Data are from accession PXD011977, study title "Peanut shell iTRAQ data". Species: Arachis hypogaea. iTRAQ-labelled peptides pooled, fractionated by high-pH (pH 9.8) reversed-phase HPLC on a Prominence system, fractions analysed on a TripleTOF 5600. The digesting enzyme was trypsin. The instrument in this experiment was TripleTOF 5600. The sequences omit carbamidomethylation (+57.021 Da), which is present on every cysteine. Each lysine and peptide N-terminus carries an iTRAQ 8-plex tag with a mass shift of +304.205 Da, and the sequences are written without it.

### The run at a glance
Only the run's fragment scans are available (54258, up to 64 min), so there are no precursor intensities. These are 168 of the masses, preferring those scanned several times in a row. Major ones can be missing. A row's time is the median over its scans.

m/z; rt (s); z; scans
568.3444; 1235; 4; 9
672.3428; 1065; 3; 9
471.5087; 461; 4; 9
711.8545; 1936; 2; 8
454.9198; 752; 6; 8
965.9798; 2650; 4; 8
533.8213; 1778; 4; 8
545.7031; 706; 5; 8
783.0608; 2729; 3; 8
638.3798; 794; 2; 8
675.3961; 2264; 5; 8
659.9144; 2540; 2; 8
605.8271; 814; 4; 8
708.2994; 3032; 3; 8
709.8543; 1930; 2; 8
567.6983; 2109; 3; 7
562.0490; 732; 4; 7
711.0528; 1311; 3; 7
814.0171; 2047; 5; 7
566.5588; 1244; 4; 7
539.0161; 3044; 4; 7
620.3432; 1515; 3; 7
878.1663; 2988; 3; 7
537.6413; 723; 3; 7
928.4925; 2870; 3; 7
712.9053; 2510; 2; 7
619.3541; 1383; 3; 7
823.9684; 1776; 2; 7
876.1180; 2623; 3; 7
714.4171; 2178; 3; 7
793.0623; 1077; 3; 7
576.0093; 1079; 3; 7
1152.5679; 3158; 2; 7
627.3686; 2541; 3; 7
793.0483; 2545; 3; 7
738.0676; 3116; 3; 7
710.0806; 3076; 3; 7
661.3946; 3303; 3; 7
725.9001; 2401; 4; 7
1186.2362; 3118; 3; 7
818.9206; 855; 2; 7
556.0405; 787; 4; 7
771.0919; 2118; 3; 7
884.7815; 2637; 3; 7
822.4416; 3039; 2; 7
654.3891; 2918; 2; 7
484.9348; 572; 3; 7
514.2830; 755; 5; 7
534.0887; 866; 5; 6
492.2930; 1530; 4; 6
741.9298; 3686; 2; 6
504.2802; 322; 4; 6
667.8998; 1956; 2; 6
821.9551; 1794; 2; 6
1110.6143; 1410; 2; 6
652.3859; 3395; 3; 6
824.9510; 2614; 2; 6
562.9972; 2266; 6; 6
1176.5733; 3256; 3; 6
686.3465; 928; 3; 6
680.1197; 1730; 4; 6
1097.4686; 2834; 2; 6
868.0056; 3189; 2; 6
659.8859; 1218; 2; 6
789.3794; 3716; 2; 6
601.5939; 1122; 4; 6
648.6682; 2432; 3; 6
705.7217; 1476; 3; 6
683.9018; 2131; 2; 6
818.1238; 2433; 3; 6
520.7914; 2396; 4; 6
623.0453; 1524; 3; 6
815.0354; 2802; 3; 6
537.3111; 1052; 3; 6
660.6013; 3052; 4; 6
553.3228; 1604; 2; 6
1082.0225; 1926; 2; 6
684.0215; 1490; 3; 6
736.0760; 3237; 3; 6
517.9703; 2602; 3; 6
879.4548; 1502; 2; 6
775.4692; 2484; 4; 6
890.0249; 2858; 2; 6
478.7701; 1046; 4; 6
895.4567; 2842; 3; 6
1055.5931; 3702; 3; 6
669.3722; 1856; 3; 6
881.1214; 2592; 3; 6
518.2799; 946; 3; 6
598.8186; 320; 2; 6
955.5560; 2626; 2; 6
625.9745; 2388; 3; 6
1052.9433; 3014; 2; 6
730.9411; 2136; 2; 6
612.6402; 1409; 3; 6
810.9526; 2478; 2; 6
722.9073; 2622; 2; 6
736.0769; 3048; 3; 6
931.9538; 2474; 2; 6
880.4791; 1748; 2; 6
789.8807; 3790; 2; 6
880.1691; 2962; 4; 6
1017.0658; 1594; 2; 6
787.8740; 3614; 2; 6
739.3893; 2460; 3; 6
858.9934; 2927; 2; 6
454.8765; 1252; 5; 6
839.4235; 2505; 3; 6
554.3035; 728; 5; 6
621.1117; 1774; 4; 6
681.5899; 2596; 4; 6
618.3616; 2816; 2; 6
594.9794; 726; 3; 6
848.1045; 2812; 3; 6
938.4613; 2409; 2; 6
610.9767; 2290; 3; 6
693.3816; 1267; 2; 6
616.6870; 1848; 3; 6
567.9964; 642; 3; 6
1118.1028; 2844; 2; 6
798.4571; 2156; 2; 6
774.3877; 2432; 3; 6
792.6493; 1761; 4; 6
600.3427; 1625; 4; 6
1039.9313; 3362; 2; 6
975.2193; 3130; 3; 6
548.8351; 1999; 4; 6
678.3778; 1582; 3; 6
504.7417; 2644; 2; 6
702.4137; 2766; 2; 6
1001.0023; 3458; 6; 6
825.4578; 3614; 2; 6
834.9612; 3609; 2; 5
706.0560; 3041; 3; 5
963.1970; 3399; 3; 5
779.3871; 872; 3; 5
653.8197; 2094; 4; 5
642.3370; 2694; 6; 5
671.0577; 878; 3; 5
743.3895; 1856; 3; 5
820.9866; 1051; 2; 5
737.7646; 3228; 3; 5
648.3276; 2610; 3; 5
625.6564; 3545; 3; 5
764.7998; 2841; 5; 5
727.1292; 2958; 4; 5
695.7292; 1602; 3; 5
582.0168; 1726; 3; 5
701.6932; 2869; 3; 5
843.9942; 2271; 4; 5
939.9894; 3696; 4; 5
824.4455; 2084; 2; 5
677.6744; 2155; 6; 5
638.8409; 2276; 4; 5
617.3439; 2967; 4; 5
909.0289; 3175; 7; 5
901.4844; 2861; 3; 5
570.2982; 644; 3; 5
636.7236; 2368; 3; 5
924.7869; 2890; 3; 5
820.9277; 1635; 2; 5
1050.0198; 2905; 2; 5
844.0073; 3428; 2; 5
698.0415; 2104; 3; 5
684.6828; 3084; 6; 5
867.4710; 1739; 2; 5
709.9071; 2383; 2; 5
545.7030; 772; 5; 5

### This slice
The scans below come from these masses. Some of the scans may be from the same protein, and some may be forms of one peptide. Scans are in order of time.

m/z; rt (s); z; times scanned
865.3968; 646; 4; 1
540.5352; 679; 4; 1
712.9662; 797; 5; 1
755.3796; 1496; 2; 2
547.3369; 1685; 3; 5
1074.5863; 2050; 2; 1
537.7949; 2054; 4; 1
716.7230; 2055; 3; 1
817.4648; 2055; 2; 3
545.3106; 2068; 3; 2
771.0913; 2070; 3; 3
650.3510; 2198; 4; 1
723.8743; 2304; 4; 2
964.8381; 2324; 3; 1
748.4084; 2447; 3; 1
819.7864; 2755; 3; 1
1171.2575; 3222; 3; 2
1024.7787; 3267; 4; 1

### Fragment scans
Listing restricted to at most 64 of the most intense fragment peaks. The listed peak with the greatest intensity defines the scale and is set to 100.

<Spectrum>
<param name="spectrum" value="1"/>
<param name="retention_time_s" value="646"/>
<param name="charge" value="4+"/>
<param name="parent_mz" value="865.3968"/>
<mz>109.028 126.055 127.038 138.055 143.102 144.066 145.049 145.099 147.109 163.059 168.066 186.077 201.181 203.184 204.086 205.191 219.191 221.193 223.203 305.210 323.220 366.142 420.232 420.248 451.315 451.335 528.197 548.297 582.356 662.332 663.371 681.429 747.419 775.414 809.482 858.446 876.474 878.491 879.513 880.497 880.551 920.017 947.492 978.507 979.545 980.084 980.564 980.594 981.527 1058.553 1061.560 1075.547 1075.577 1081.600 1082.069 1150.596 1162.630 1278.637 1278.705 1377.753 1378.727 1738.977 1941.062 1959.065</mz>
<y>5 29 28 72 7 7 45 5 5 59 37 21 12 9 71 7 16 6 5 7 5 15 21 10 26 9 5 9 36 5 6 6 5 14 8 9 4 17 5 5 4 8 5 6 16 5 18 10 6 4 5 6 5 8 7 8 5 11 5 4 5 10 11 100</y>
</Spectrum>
Rank 1: DQN(HexNAc2Hex8)ITAQVMK 0.90
Source protein: Kynurenine formamidase (Ahy_B05g078494, A0A444Z783)
Identified fragments: [(138.06, "HexNAc fragment oxonium"), (144.07, "HexNAc fragment oxonium"), (168.07, "HexNAc-2H2O oxonium"), (186.08, "HexNAc-H2O oxonium"), (204.09, "HexNAc oxonium"), (305.21, "cleaved tag"), (366.14, "HexHexNAc oxonium"), (420.23, "b1"), (451.32, "y1"), (528.20, "Hex2HexNAc oxonium"), (548.30, "b2"), (582.36, "y2"), (662.33, "b3"), (681.43, "y3"), (775.41, "b4"), (809.48, "y4"), (858.45, "b5-H2O"), (876.47, "b5"), (878.49, "Y0^2"), (947.49, "b6"), (1058.55, "b7-NH3"), (1075.58, "b7"), (1959.07, "Y1")]

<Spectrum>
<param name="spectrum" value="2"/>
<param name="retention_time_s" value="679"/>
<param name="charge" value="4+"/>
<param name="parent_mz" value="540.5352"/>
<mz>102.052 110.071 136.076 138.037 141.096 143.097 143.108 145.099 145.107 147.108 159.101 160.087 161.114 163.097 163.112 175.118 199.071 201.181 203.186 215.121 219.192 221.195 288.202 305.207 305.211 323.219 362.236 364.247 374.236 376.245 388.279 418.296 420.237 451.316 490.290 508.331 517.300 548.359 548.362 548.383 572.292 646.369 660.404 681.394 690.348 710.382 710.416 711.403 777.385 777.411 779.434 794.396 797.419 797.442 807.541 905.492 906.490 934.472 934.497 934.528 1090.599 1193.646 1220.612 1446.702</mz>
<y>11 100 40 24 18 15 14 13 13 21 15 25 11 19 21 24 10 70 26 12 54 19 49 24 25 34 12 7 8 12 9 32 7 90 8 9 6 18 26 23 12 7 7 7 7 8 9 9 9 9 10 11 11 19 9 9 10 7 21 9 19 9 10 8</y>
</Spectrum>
Rank 1: IYESHVGMSSSEPK 0.99
Source protein: 1,4-alpha-glucan-branching enzyme 1, chloroplastic/amyloplastic (Ahy_B06g083189, A0A444YPD7)
Identified fragments: [(110.07, "imm(H)"), (136.08, "imm(Y)"), (418.30, "b1"), (451.32, "y1"), (548.36, "y2"), (710.42, "b3"), (779.43, "b4-H2O"), (797.44, "b4"), (934.50, "b5"), (1090.60, "b7")]

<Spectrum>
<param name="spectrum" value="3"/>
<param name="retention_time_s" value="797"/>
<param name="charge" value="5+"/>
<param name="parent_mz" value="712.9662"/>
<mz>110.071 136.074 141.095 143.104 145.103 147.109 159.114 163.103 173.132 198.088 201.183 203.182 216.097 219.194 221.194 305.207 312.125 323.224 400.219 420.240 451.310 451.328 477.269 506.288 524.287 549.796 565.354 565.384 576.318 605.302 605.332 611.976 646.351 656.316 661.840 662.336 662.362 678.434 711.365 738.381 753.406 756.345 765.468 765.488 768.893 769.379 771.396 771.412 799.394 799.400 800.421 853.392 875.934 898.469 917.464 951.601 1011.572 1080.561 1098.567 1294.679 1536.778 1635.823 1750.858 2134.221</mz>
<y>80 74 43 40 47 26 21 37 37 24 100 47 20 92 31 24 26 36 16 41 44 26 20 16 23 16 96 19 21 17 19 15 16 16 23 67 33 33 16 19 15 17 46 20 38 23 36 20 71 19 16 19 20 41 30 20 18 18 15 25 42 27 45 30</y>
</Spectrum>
Rank 1: DGQGHVLSSHVDVDTNTQAENTSVSINK 0.99
Source protein: 1,4-alpha-glucan-branching enzyme 1, chloroplastic/amyloplastic (Ahy_B06g083189, A0A444YPD7)
Identified fragments: [(110.07, "imm(H)"), (420.24, "b1"), (451.31, "y1"), (477.27, "b2"), (506.29, "b7^2"), (549.80, "b8^2"), (565.35, "y2"), (661.84, "b10^2"), (662.34, "b4"), (678.43, "y3"), (711.37, "b11^2"), (765.47, "y4"), (768.89, "b12^2"), (799.40, "b5"), (875.93, "b14^2"), (898.47, "b6"), (917.46, "b15-H2O^2"), (1011.57, "b7"), (1080.56, "b8-H2O"), (1098.57, "b8"), (1536.78, "b12"), (1635.82, "b13"), (1750.86, "b14")]

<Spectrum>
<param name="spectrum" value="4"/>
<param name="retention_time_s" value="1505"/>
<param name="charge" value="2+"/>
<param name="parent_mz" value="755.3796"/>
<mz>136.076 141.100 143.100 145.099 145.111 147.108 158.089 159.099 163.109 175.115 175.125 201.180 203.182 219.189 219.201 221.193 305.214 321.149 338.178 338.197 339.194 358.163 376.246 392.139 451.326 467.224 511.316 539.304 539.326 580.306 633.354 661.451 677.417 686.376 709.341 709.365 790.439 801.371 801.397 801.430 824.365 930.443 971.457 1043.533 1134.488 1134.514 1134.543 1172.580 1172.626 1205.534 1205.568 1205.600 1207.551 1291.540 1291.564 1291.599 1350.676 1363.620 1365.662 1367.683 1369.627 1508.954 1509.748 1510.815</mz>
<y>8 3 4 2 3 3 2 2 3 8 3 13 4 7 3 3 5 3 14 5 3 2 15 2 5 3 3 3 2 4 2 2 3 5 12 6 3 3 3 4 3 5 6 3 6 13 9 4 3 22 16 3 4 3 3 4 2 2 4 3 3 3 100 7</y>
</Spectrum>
Rank 1: AYFDELEYR 0.99
Source protein: AIG1-type G domain-containing protein (Ahy_A02g007260, A0A445EC73)
Identified fragments: [(136.08, "imm(Y)"), (158.09, "y1-NH3"), (175.12, "y1"), (321.15, "y2-NH3"), (338.18, "y2"), (376.25, "b1"), (392.14, "FDE internal"), (467.22, "y3"), (511.32, "a2"), (539.30, "b2"), (580.31, "y4"), (686.38, "b3"), (709.34, "y5"), (801.40, "b4"), (824.37, "y6"), (930.44, "b5"), (971.46, "y7"), (1043.53, "b6"), (1134.51, "y8"), (1172.58, "b7"), (1509.75, "prec")]

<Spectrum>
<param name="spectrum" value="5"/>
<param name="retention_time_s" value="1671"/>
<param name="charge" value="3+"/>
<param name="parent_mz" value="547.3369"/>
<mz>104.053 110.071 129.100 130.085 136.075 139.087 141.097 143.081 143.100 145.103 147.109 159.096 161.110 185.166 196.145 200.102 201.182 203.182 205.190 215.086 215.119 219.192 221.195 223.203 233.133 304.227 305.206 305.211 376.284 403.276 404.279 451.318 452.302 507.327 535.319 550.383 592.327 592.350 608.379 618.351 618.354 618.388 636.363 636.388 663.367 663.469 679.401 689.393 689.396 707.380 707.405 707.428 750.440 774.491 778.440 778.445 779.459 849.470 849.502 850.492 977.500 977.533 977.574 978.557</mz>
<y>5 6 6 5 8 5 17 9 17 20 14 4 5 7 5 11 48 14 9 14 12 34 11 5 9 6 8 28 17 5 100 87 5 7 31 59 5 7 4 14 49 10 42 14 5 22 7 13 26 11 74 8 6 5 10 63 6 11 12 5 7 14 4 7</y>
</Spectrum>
Rank 1: VMTAAAQLVK 0.99
Source protein: aminobutyraldehyde dehydrogenase (Ahy_A01g001790, A0A445EPG6)
Identified fragments: [(104.05, "imm(M)"), (143.08, "AA internal"), (200.10, "AQ internal"), (305.21, "cleaved tag"), (376.28, "a1"), (404.28, "b1"), (451.32, "y1"), (507.33, "a2"), (535.32, "b2"), (550.38, "y2"), (608.38, "a3"), (618.35, "b3-H2O"), (636.36, "b3"), (663.47, "y3"), (689.40, "b4-H2O"), (707.41, "b4"), (750.44, "a5"), (774.49, "y4-NH3"), (778.45, "b5"), (849.47, "b6"), (977.53, "b7")]

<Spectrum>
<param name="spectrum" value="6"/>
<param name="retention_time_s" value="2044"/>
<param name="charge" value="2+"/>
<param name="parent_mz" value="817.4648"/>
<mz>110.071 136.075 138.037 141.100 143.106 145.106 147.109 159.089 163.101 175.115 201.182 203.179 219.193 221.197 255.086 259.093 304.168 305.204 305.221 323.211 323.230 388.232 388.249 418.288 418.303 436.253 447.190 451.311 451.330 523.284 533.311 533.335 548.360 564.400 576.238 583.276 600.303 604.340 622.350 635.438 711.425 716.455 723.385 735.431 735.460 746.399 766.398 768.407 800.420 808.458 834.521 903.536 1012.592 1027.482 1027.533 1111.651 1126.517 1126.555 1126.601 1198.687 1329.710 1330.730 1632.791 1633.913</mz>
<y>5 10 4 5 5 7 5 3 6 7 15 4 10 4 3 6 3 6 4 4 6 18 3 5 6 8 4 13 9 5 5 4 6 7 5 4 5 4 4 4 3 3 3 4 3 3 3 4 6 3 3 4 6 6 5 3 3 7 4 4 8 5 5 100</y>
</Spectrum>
Rank 1: MSVLVSLPN(deam)GGVR 0.98
Source protein: Calcium-transporting ATPase (Ahy_A03g015502, A0A445E0J4)
Identified fragments: [(388.23, "y4"), (436.25, "b1"), (523.28, "b2"), (583.28, "y6-NH3"), (600.30, "y6"), (604.34, "b3-H2O"), (622.35, "b3"), (735.43, "b4"), (800.42, "y8"), (808.46, "prec-H2O^2"), (834.52, "b5"), (903.54, "b6-H2O"), (1012.59, "y10"), (1111.65, "y11"), (1198.69, "y12")]

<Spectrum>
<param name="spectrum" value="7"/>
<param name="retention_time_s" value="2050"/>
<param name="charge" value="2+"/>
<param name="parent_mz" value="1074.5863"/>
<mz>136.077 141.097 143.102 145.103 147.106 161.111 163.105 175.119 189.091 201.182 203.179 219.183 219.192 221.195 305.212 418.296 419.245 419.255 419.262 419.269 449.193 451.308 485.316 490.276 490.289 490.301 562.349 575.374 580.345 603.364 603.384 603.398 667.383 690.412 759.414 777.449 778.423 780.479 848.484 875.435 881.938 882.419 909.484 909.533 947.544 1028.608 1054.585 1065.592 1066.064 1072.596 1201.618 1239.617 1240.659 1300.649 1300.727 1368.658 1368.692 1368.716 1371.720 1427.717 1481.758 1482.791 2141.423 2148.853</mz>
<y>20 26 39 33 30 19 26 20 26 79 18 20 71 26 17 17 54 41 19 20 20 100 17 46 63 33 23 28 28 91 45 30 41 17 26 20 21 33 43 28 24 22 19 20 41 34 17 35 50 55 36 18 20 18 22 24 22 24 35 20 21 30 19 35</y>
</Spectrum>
Rank 1: NAISSAVEYELSEK 0.99
Source protein: Calcium-transporting ATPase (Ahy_A03g015502, A0A445E0J4)
Identified fragments: [(136.08, "imm(Y)"), (305.21, "cleaved tag"), (419.26, "b1"), (490.29, "b2"), (562.35, "y2-H2O"), (575.37, "a3"), (603.38, "b3"), (667.38, "y3"), (690.41, "b4"), (777.45, "b5"), (780.48, "y4"), (848.48, "b6"), (909.53, "y5"), (947.54, "b7"), (1054.59, "y6-H2O"), (1065.59, "prec-H2O^2"), (1066.06, "prec-NH3^2"), (1072.60, "y6"), (1201.62, "y7"), (1368.69, "b10"), (1371.72, "y9"), (1481.76, "b11")]

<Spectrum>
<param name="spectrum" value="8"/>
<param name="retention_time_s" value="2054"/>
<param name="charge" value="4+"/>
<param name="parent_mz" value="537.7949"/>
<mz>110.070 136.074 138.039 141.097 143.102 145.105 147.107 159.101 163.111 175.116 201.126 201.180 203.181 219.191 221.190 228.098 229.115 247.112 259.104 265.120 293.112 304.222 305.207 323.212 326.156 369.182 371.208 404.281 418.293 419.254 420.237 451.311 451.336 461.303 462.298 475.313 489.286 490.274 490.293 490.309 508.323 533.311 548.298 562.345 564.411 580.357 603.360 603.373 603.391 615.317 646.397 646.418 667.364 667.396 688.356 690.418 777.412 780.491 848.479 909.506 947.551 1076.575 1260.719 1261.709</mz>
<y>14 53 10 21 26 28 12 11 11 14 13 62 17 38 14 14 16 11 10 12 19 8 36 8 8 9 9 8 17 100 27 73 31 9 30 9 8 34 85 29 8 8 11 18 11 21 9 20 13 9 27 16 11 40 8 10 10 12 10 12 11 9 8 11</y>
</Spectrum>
The same neutral mass as scan 7, at another charge and at about the same time. Shared peaks include scan 7's b1, b2, b3, b4, b6, b7, y3 and y4.
Rank 1: NAISSAVEYELSEK 0.99
Source protein: Calcium-transporting ATPase (Ahy_A03g015502, A0A445E0J4)
Identified fragments: [(136.07, "imm(Y)"), (419.25, "b1"), (451.31, "y1"), (462.30, "a2"), (490.29, "b2"), (562.35, "y2-H2O"), (580.36, "y2"), (603.37, "b3"), (667.40, "y3"), (690.42, "b4"), (780.49, "y4"), (848.48, "b6"), (909.51, "y5"), (947.55, "b7"), (1076.58, "b8")]

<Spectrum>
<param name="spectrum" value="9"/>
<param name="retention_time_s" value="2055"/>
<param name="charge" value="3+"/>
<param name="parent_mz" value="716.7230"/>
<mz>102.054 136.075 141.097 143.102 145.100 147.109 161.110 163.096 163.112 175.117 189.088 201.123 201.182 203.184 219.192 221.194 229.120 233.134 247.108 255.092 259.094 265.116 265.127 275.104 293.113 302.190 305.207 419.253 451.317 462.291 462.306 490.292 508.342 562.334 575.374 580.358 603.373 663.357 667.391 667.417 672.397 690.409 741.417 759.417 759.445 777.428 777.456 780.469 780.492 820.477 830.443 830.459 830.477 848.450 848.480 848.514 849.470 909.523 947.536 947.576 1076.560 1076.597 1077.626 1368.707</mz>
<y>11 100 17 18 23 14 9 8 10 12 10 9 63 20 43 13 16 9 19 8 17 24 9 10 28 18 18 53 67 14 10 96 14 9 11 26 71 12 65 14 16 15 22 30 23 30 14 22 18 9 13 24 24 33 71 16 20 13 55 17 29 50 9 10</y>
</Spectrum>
The same neutral mass as scan 8, at another charge and at about the same time. The peaks in common include that scan's b4, b6, b7, b8, y1, y2, y3 and y5.
Rank 1: NAISSAVEYELSEK 0.99
Source protein: Calcium-transporting ATPase (Ahy_A03g015502, A0A445E0J4)
Identified fragments: [(102.05, "imm(E)"), (136.08, "imm(Y)"), (201.12, "IS internal"), (229.12, "VE internal"), (265.12, "EY-CO internal"), (275.10, "EY-H2O internal"), (293.11, "EY internal"), (419.25, "b1"), (451.32, "y1"), (462.29, "a2"), (490.29, "b2"), (575.37, "a3"), (580.36, "y2"), (603.37, "b3"), (667.39, "y3"), (672.40, "b4-H2O"), (690.41, "b4"), (759.42, "b5-H2O"), (777.43, "b5"), (780.47, "y4"), (820.48, "a6"), (830.46, "b6-H2O"), (848.48, "b6"), (909.52, "y5"), (947.54, "b7"), (1076.60, "b8"), (1368.71, "b10")]

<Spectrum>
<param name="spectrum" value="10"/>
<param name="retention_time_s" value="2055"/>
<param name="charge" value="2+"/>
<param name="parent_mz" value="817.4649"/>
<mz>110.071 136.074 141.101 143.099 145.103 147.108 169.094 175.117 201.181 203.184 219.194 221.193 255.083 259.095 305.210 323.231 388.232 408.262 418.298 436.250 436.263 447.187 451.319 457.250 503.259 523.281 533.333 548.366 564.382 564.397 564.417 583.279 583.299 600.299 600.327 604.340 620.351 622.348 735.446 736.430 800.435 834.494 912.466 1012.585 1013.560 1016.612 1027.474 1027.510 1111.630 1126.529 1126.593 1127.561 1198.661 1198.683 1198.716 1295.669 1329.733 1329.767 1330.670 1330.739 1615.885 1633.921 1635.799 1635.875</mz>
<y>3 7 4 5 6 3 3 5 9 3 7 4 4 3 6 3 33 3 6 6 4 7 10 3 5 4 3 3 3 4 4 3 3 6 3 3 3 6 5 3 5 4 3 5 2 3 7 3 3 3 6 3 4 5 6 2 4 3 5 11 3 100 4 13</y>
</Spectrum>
The same precursor as scan 6 and at about the same time. Recurring here: scan 6's b3, b4, y4, y6, y8, y10, y11 and y12.
Rank 1: MSVLVSLPN(deam)GGVR 0.99
Source protein: Calcium-transporting ATPase (Ahy_A03g015502, A0A445E0J4)
Identified fragments: [(175.12, "y1"), (305.21, "cleaved tag"), (388.23, "y4"), (408.26, "a1"), (436.25, "b1"), (503.26, "y5"), (523.28, "b2"), (583.28, "y6-NH3"), (600.30, "y6"), (604.34, "b3-H2O"), (622.35, "b3"), (735.45, "b4"), (800.44, "y8"), (834.49, "b5"), (1012.59, "y10"), (1016.61, "b7-H2O"), (1111.63, "y11"), (1198.68, "y12"), (1633.92, "prec")]

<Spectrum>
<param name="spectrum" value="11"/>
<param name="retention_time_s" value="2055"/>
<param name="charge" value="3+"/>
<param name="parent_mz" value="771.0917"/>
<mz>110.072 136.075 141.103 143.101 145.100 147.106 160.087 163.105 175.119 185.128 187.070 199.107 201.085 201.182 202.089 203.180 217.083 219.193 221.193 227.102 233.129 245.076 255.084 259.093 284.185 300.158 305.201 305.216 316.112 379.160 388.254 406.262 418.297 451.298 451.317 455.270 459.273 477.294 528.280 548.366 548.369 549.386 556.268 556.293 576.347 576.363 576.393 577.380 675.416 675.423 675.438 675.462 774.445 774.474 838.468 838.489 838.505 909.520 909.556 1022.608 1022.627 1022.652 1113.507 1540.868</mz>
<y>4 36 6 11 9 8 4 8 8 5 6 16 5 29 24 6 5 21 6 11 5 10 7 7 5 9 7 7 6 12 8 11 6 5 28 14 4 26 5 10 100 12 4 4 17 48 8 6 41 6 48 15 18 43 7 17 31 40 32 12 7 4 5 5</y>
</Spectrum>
Rank 1: TAVVYALADEAEPEPK 0.99
Source protein: 1,4-alpha-glucan-branching enzyme 1, chloroplastic/amyloplastic (Ahy_B06g083189, A0A444YPD7)
Identified fragments: [(136.08, "imm(Y)"), (185.13, "AL internal"), (187.07, "AD internal"), (199.11, "EP-CO internal"), (201.09, "EA internal"), (217.08, "DE-CO internal"), (227.10, "EP internal"), (245.08, "DE internal"), (300.16, "LAD internal"), (316.11, "ADE internal"), (406.26, "b1"), (451.32, "y1"), (477.29, "b2"), (548.37, "y2"), (576.36, "b3"), (675.44, "b4"), (774.47, "y4"), (838.51, "b5"), (909.52, "b6"), (1022.63, "b7")]

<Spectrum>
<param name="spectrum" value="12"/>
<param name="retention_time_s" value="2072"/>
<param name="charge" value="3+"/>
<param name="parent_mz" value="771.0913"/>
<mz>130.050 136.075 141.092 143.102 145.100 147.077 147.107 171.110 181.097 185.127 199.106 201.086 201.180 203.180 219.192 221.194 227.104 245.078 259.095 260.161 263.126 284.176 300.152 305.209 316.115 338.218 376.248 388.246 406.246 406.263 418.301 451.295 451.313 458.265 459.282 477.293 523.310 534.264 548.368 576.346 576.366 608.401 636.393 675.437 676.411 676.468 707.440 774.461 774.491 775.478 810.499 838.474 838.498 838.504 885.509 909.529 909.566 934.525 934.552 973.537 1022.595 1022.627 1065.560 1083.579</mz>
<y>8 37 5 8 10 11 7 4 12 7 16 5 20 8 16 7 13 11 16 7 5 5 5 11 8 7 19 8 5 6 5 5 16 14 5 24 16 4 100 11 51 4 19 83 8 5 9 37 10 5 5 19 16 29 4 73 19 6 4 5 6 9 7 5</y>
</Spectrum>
The same precursor as scan 11 and at about the same time. Shared peaks include scan 11's b3, b4, b5, b6, b7, y1, y2 and y4.
Rank 1: TAVVYALADEAEPEPK 0.99
Source protein: 1,4-alpha-glucan-branching enzyme 1, chloroplastic/amyloplastic (Ahy_B06g083189, A0A444YPD7)
Identified fragments: [(136.08, "imm(Y)"), (185.13, "AL internal"), (199.11, "EP-CO internal"), (201.09, "EA internal"), (227.10, "EP internal"), (245.08, "DE internal"), (300.15, "LAD internal"), (305.21, "cleaved tag"), (316.12, "ADE internal"), (406.26, "b1"), (451.31, "y1"), (459.28, "b2-H2O"), (477.29, "b2"), (548.37, "y2"), (576.37, "b3"), (675.44, "b4"), (774.46, "y4"), (810.50, "a5"), (838.50, "b5"), (885.51, "y5-H2O"), (909.53, "b6"), (1022.63, "b7")]

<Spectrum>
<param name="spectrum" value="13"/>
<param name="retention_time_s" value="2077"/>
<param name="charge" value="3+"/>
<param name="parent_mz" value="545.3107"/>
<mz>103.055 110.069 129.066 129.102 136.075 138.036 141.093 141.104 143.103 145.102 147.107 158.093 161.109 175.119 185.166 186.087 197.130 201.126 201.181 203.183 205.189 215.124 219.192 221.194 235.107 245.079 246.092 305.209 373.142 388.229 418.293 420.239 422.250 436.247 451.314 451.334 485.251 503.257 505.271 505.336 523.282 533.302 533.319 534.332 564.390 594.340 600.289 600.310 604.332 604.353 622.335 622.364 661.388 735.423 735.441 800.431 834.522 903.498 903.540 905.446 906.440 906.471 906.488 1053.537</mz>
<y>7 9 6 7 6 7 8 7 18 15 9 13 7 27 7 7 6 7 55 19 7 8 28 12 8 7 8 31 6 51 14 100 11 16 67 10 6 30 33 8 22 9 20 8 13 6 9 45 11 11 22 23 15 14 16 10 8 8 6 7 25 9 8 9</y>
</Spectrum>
The same neutral mass as scan 6, in a different charge state. Shared peaks include that scan's b1, b2, b3, b4, b5, y4, y6 and y8.
Rank 1: MSVLVSLPN(deam)GGVR 0.99
Source protein: Calcium-transporting ATPase (Ahy_A03g015502, A0A445E0J4)
Identified fragments: [(158.09, "y1-NH3"), (175.12, "y1"), (388.23, "y4"), (436.25, "b1"), (503.26, "y5"), (505.27, "b2-H2O"), (523.28, "b2"), (600.31, "y6"), (604.35, "b3-H2O"), (622.36, "b3"), (735.44, "b4"), (800.43, "y8"), (834.52, "b5"), (903.54, "b6-H2O")]

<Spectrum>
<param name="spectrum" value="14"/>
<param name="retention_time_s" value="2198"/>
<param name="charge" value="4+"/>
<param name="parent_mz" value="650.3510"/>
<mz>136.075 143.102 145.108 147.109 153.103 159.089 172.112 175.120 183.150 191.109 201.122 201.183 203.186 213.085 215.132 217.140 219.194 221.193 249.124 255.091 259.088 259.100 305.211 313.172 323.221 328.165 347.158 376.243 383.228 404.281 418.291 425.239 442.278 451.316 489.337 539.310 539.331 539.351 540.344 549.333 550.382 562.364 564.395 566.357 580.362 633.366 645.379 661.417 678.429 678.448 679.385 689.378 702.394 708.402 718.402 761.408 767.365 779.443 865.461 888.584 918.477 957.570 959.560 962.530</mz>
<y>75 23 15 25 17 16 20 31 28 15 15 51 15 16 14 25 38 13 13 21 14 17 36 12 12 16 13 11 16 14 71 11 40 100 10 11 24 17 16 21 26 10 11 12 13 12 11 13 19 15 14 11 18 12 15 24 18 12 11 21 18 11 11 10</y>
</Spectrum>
Rank 1: LMETLSEGGEEETPLQVK 0.90
Source protein: Calcium-transporting ATPase (Ahy_A03g015502, A0A445E0J4)
Identified fragments: [(305.21, "cleaved tag"), (418.29, "b1"), (451.32, "y1"), (549.33, "b2"), (550.38, "y2"), (661.42, "y3-NH3"), (678.45, "y3"), (761.41, "b4-H2O"), (779.44, "b4"), (888.58, "y5")]

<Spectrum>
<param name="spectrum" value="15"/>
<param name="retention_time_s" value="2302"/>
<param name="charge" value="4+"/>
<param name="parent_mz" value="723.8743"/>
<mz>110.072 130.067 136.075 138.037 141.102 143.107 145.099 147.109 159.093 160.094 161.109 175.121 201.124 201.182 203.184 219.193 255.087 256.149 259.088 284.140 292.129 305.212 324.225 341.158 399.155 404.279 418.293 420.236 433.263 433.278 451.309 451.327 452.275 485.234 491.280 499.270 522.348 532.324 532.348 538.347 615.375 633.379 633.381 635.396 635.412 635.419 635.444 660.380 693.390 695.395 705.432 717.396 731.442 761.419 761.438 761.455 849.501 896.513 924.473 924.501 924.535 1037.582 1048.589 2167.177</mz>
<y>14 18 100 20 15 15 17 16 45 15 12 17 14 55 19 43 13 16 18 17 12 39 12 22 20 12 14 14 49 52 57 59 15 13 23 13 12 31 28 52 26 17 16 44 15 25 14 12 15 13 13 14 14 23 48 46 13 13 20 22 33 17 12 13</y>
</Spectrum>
Rank 1: QVTQYISNDPWGWYQSPSK 0.99
Source protein: aminobutyraldehyde dehydrogenase (Ahy_A01g001790, A0A445EPG6)
Identified fragments: [(136.08, "imm(Y)"), (159.09, "imm(W)"), (305.21, "cleaved tag"), (341.16, "PWG internal"), (433.26, "b1"), (451.31, "y1"), (538.35, "y2"), (615.38, "b3-H2O"), (633.38, "b3"), (635.40, "y3"), (761.44, "b4"), (924.50, "b5"), (1037.58, "b6")]

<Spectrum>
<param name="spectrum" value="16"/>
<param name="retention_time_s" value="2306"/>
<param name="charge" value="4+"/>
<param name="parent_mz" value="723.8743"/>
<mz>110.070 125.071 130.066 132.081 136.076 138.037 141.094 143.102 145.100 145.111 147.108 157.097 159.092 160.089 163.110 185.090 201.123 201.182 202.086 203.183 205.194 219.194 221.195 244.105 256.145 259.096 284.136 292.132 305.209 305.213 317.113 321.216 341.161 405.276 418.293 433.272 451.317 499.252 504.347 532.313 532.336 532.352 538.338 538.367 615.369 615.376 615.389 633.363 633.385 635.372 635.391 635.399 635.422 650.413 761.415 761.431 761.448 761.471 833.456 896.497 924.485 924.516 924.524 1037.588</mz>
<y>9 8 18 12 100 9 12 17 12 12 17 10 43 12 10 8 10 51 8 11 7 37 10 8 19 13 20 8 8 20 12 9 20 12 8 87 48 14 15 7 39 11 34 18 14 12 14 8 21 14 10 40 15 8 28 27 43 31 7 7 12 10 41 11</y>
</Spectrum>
Same precursor as scan 15 and at about the same time. Shared peaks include scan 15's b1, b3, b4, b5, b6, y1 and y3.
Rank 1: QVTQYISNDPWGWYQSPSK 0.90
Source protein: aminobutyraldehyde dehydrogenase (Ahy_A01g001790, A0A445EPG6)
Identified fragments: [(136.08, "imm(Y)"), (159.09, "imm(W)"), (305.21, "cleaved tag"), (341.16, "PWG internal"), (405.28, "a1"), (433.27, "b1"), (451.32, "y1"), (504.35, "a2"), (532.34, "b2"), (615.38, "b3-H2O"), (633.39, "b3"), (635.40, "y3"), (761.45, "b4"), (833.46, "y5-NH3"), (924.52, "b5"), (1037.59, "b6")]

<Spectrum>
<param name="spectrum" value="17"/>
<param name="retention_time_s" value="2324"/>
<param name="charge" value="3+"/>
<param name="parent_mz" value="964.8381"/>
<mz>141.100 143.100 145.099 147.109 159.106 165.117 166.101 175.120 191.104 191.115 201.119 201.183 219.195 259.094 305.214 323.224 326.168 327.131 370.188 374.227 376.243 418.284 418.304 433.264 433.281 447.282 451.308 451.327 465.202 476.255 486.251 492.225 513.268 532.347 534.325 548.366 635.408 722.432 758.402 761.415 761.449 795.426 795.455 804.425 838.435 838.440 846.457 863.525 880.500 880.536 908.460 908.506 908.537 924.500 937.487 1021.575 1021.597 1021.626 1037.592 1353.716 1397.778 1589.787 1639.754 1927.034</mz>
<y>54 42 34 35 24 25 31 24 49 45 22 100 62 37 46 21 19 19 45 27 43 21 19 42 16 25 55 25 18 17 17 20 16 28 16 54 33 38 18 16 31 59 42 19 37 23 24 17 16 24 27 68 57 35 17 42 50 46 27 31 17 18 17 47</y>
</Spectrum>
The same neutral mass as scan 15, at another charge and at about the same time. The peaks in common include that scan's b1, b4, b5, b6 and y3.
Rank 1: QVTQYISNDPWGWYQSPSK 0.90
Source protein: aminobutyraldehyde dehydrogenase (Ahy_A01g001790, A0A445EPG6)
Identified fragments: [(305.21, "cleaved tag"), (433.26, "b1"), (451.33, "y1"), (532.35, "b2"), (635.41, "y3"), (722.43, "y4"), (761.45, "b4"), (924.50, "b5"), (1037.59, "b6"), (1353.72, "b9")]

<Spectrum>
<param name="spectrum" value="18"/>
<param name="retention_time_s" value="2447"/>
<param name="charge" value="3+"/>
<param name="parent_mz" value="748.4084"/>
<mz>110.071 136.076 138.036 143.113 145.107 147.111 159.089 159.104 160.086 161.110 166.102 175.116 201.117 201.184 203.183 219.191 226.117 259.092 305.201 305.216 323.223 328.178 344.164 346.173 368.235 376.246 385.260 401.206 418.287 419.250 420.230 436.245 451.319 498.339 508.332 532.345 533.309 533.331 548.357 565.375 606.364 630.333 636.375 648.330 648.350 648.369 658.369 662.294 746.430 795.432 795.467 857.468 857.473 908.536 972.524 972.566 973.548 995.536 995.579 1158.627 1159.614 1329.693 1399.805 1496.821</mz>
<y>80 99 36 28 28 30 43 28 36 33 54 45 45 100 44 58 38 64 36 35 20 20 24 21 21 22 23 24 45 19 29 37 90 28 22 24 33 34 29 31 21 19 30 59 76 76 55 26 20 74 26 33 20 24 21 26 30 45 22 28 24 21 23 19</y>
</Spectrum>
Rank 1: LDDVPAGIYSLHCLPLR 0.99
Source protein: Kynurenine formamidase (Ahy_B05g078494, A0A444Z783)
Identified fragments: [(110.07, "imm(H)"), (136.08, "imm(Y)"), (175.12, "y1"), (226.12, "PAG internal"), (368.24, "y3-NH3"), (385.26, "y3"), (498.34, "y4"), (533.33, "b2"), (630.33, "b3-H2O"), (648.35, "b3"), (658.37, "y5"), (795.43, "y6"), (972.52, "b7"), (995.54, "y8"), (1158.63, "y9"), (1496.82, "y13")]

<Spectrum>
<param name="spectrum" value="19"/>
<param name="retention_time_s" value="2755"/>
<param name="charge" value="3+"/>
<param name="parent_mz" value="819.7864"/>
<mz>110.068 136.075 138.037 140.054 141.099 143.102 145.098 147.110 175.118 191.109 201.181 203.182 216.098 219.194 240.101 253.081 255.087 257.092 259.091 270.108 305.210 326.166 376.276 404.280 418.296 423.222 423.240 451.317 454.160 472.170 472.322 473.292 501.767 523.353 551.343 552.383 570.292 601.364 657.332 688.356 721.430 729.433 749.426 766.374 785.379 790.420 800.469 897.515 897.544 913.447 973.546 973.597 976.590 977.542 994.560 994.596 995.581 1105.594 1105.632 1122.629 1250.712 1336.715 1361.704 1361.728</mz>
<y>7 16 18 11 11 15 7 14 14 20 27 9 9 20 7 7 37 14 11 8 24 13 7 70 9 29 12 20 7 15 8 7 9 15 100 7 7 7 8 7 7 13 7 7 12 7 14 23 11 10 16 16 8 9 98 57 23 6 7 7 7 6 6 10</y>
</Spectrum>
Rank 1: VFPPLDFSQQPPAQELIAR 0.99
Source protein: Auxin response factor (Ahy_A10g051300, A0A445BCB0)
Identified fragments: [(175.12, "y1"), (305.21, "cleaved tag"), (404.28, "b1"), (423.22, "PPLD internal"), (472.32, "y4"), (523.35, "a2"), (551.34, "b2"), (570.29, "PPLDF internal"), (601.36, "y5"), (729.43, "y6"), (800.47, "y7"), (897.52, "y8"), (977.54, "y9-NH3"), (994.56, "y9"), (1105.59, "y10-NH3"), (1122.63, "y10")]

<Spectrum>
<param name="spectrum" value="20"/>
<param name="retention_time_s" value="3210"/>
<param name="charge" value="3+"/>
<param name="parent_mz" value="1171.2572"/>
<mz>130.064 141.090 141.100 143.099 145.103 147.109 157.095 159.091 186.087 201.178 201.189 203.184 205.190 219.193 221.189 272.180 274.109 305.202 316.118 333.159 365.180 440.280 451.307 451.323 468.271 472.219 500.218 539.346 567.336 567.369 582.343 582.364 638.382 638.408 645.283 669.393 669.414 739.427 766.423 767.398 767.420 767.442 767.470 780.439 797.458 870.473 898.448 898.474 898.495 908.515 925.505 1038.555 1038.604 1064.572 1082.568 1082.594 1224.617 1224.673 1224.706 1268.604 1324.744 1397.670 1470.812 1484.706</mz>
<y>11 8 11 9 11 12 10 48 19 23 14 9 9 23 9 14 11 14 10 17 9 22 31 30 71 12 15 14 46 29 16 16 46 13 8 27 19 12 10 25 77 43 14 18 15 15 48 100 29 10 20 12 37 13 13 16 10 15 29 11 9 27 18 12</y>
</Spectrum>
Rank 1: YVAEMPSWESSEGVGQFVWLQQSMK 0.99
Source protein: Kynurenine formamidase (Ahy_B05g078494, A0A444Z783)
Identified fragments: [(159.09, "imm(W)"), (186.09, "GQ internal"), (333.16, "GQF internal"), (440.28, "a1"), (451.32, "y1"), (468.27, "b1"), (500.22, "PSWE internal"), (539.35, "a2"), (567.34, "b2"), (582.36, "y2"), (638.38, "b3"), (669.39, "y3"), (739.43, "a4"), (767.42, "b4"), (797.46, "y4"), (870.47, "a5"), (898.47, "b5"), (925.51, "y5"), (1038.60, "y6"), (1082.57, "b7"), (1224.67, "y7"), (1268.60, "b8"), (1397.67, "b9"), (1470.81, "y9"), (1484.71, "b10")]

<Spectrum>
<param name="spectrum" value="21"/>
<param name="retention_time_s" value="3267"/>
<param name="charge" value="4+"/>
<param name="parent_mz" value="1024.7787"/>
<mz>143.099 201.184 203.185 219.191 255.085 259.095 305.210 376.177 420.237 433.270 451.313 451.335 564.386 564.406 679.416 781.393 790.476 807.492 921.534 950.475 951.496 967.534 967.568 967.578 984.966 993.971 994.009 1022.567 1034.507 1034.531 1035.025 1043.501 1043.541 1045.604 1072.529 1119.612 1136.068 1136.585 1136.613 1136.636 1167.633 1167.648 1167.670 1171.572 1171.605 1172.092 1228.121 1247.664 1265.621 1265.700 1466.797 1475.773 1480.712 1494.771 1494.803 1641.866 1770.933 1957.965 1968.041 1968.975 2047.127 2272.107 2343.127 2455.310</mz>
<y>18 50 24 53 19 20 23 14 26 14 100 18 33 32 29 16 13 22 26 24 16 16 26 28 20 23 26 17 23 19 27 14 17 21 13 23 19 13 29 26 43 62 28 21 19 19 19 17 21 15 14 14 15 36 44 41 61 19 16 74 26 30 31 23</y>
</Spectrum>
Rank 1: DKDAEPTEFEESVGQALFDLENTNQDLK via the M+1 peak 0.90
Identified fragments: [(420.24, "b1"), (451.31, "y1"), (564.41, "y2"), (679.42, "y3"), (790.48, "y4-NH3"), (807.49, "y4"), (921.53, "y5"), (950.48, "b11^2"), (967.57, "b3"), (994.01, "b12^2"), (1022.57, "y6"), (1034.53, "b13-H2O^2"), (1035.03, "b13-NH3^2"), (1043.54, "b13^2"), (1119.61, "y7-NH3"), (1136.07, "b15^2"), (1136.61, "y7"), (1167.65, "b5"), (1171.57, "b16^2"), (1228.12, "b17^2"), (1247.66, "b6-NH3"), (1466.80, "a8"), (1475.77, "y10-H2O"), (1494.80, "b8"), (1641.87, "b9"), (1770.93, "b10"), (1968.98, "b12-H2O")]

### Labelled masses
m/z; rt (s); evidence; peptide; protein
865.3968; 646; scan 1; DQN(HexNAc2Hex8)ITAQVMK; Kynurenine formamidase (A0A444Z783)
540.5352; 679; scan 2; IYESHVGMSSSEPK; 1,4-alpha-glucan-branching enzyme 1, chloroplastic/amyloplastic (A0A444YPD7)
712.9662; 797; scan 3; DGQGHVLSSHVDVDTNTQAENTSVSINK; 1,4-alpha-glucan-branching enzyme 1, chloroplastic/amyloplastic (A0A444YPD7)
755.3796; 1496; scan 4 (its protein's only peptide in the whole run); AYFDELEYR; AIG1-type G domain-containing protein (A0A445EC73) (rests on one peptide)
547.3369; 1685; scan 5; VMTAAAQLVK; aminobutyraldehyde dehydrogenase (A0A445EPG6)
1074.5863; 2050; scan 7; NAISSAVEYELSEK; Calcium-transporting ATPase (A0A445E0J4)
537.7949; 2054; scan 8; NAISSAVEYELSEK; Calcium-transporting ATPase (A0A445E0J4)
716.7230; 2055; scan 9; NAISSAVEYELSEK; Calcium-transporting ATPase (A0A445E0J4)
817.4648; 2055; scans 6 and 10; MSVLVSLPN(deam)GGVR; Calcium-transporting ATPase (A0A445E0J4)
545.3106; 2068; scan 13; MSVLVSLPN(deam)GGVR; Calcium-transporting ATPase (A0A445E0J4)
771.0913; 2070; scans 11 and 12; TAVVYALADEAEPEPK; 1,4-alpha-glucan-branching enzyme 1, chloroplastic/amyloplastic (A0A444YPD7)
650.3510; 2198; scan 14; LMETLSEGGEEETPLQVK; Calcium-transporting ATPase (A0A445E0J4)
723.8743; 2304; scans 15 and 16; QVTQYISNDPWGWYQSPSK; aminobutyraldehyde dehydrogenase (A0A445EPG6)
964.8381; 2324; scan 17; QVTQYISNDPWGWYQSPSK; aminobutyraldehyde dehydrogenase (A0A445EPG6)
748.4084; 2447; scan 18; LDDVPAGIYSLHCLPLR; Kynurenine formamidase (A0A444Z783)
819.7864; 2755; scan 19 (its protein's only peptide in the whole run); VFPPLDFSQQPPAQELIAR; Auxin response factor (A0A445BCB0) (rests on one peptide)
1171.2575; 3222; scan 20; YVAEMPSWESSEGVGQFVWLQQSMK; Kynurenine formamidase (A0A444Z783)
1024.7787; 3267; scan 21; DKDAEPTEFEESVGQALFDLENTNQDLK via the M+1 peak; -

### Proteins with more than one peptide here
- Scans 1, 18 and 20: 3 peptides of Kynurenine formamidase (Ahy_B05g078494, A0A444Z783). These scans cover residues 45-69, 126-135 and 221-237 of its 275 residues.
- Scans 2, 3, 11 and 12: 3 peptides of 1,4-alpha-glucan-branching enzyme 1, chloroplastic/amyloplastic (Ahy_B06g083189, A0A444YPD7). These scans cover residues 119-146, 337-350 and 839-854 of its 890 residues.
- Scans 5, 15, 16 and 17: 2 peptides of aminobutyraldehyde dehydrogenase (Ahy_A01g001790, A0A445EPG6). These scans cover residues 246-255 and 484-502 of its 503 residues.
- Scans 6, 7, 8, 9, 10, 13 and 14: 3 peptides of Calcium-transporting ATPase (Ahy_A03g015502, A0A445E0J4). These scans cover residues 80-93, 333-350 and 566-578 of its 1039 residues.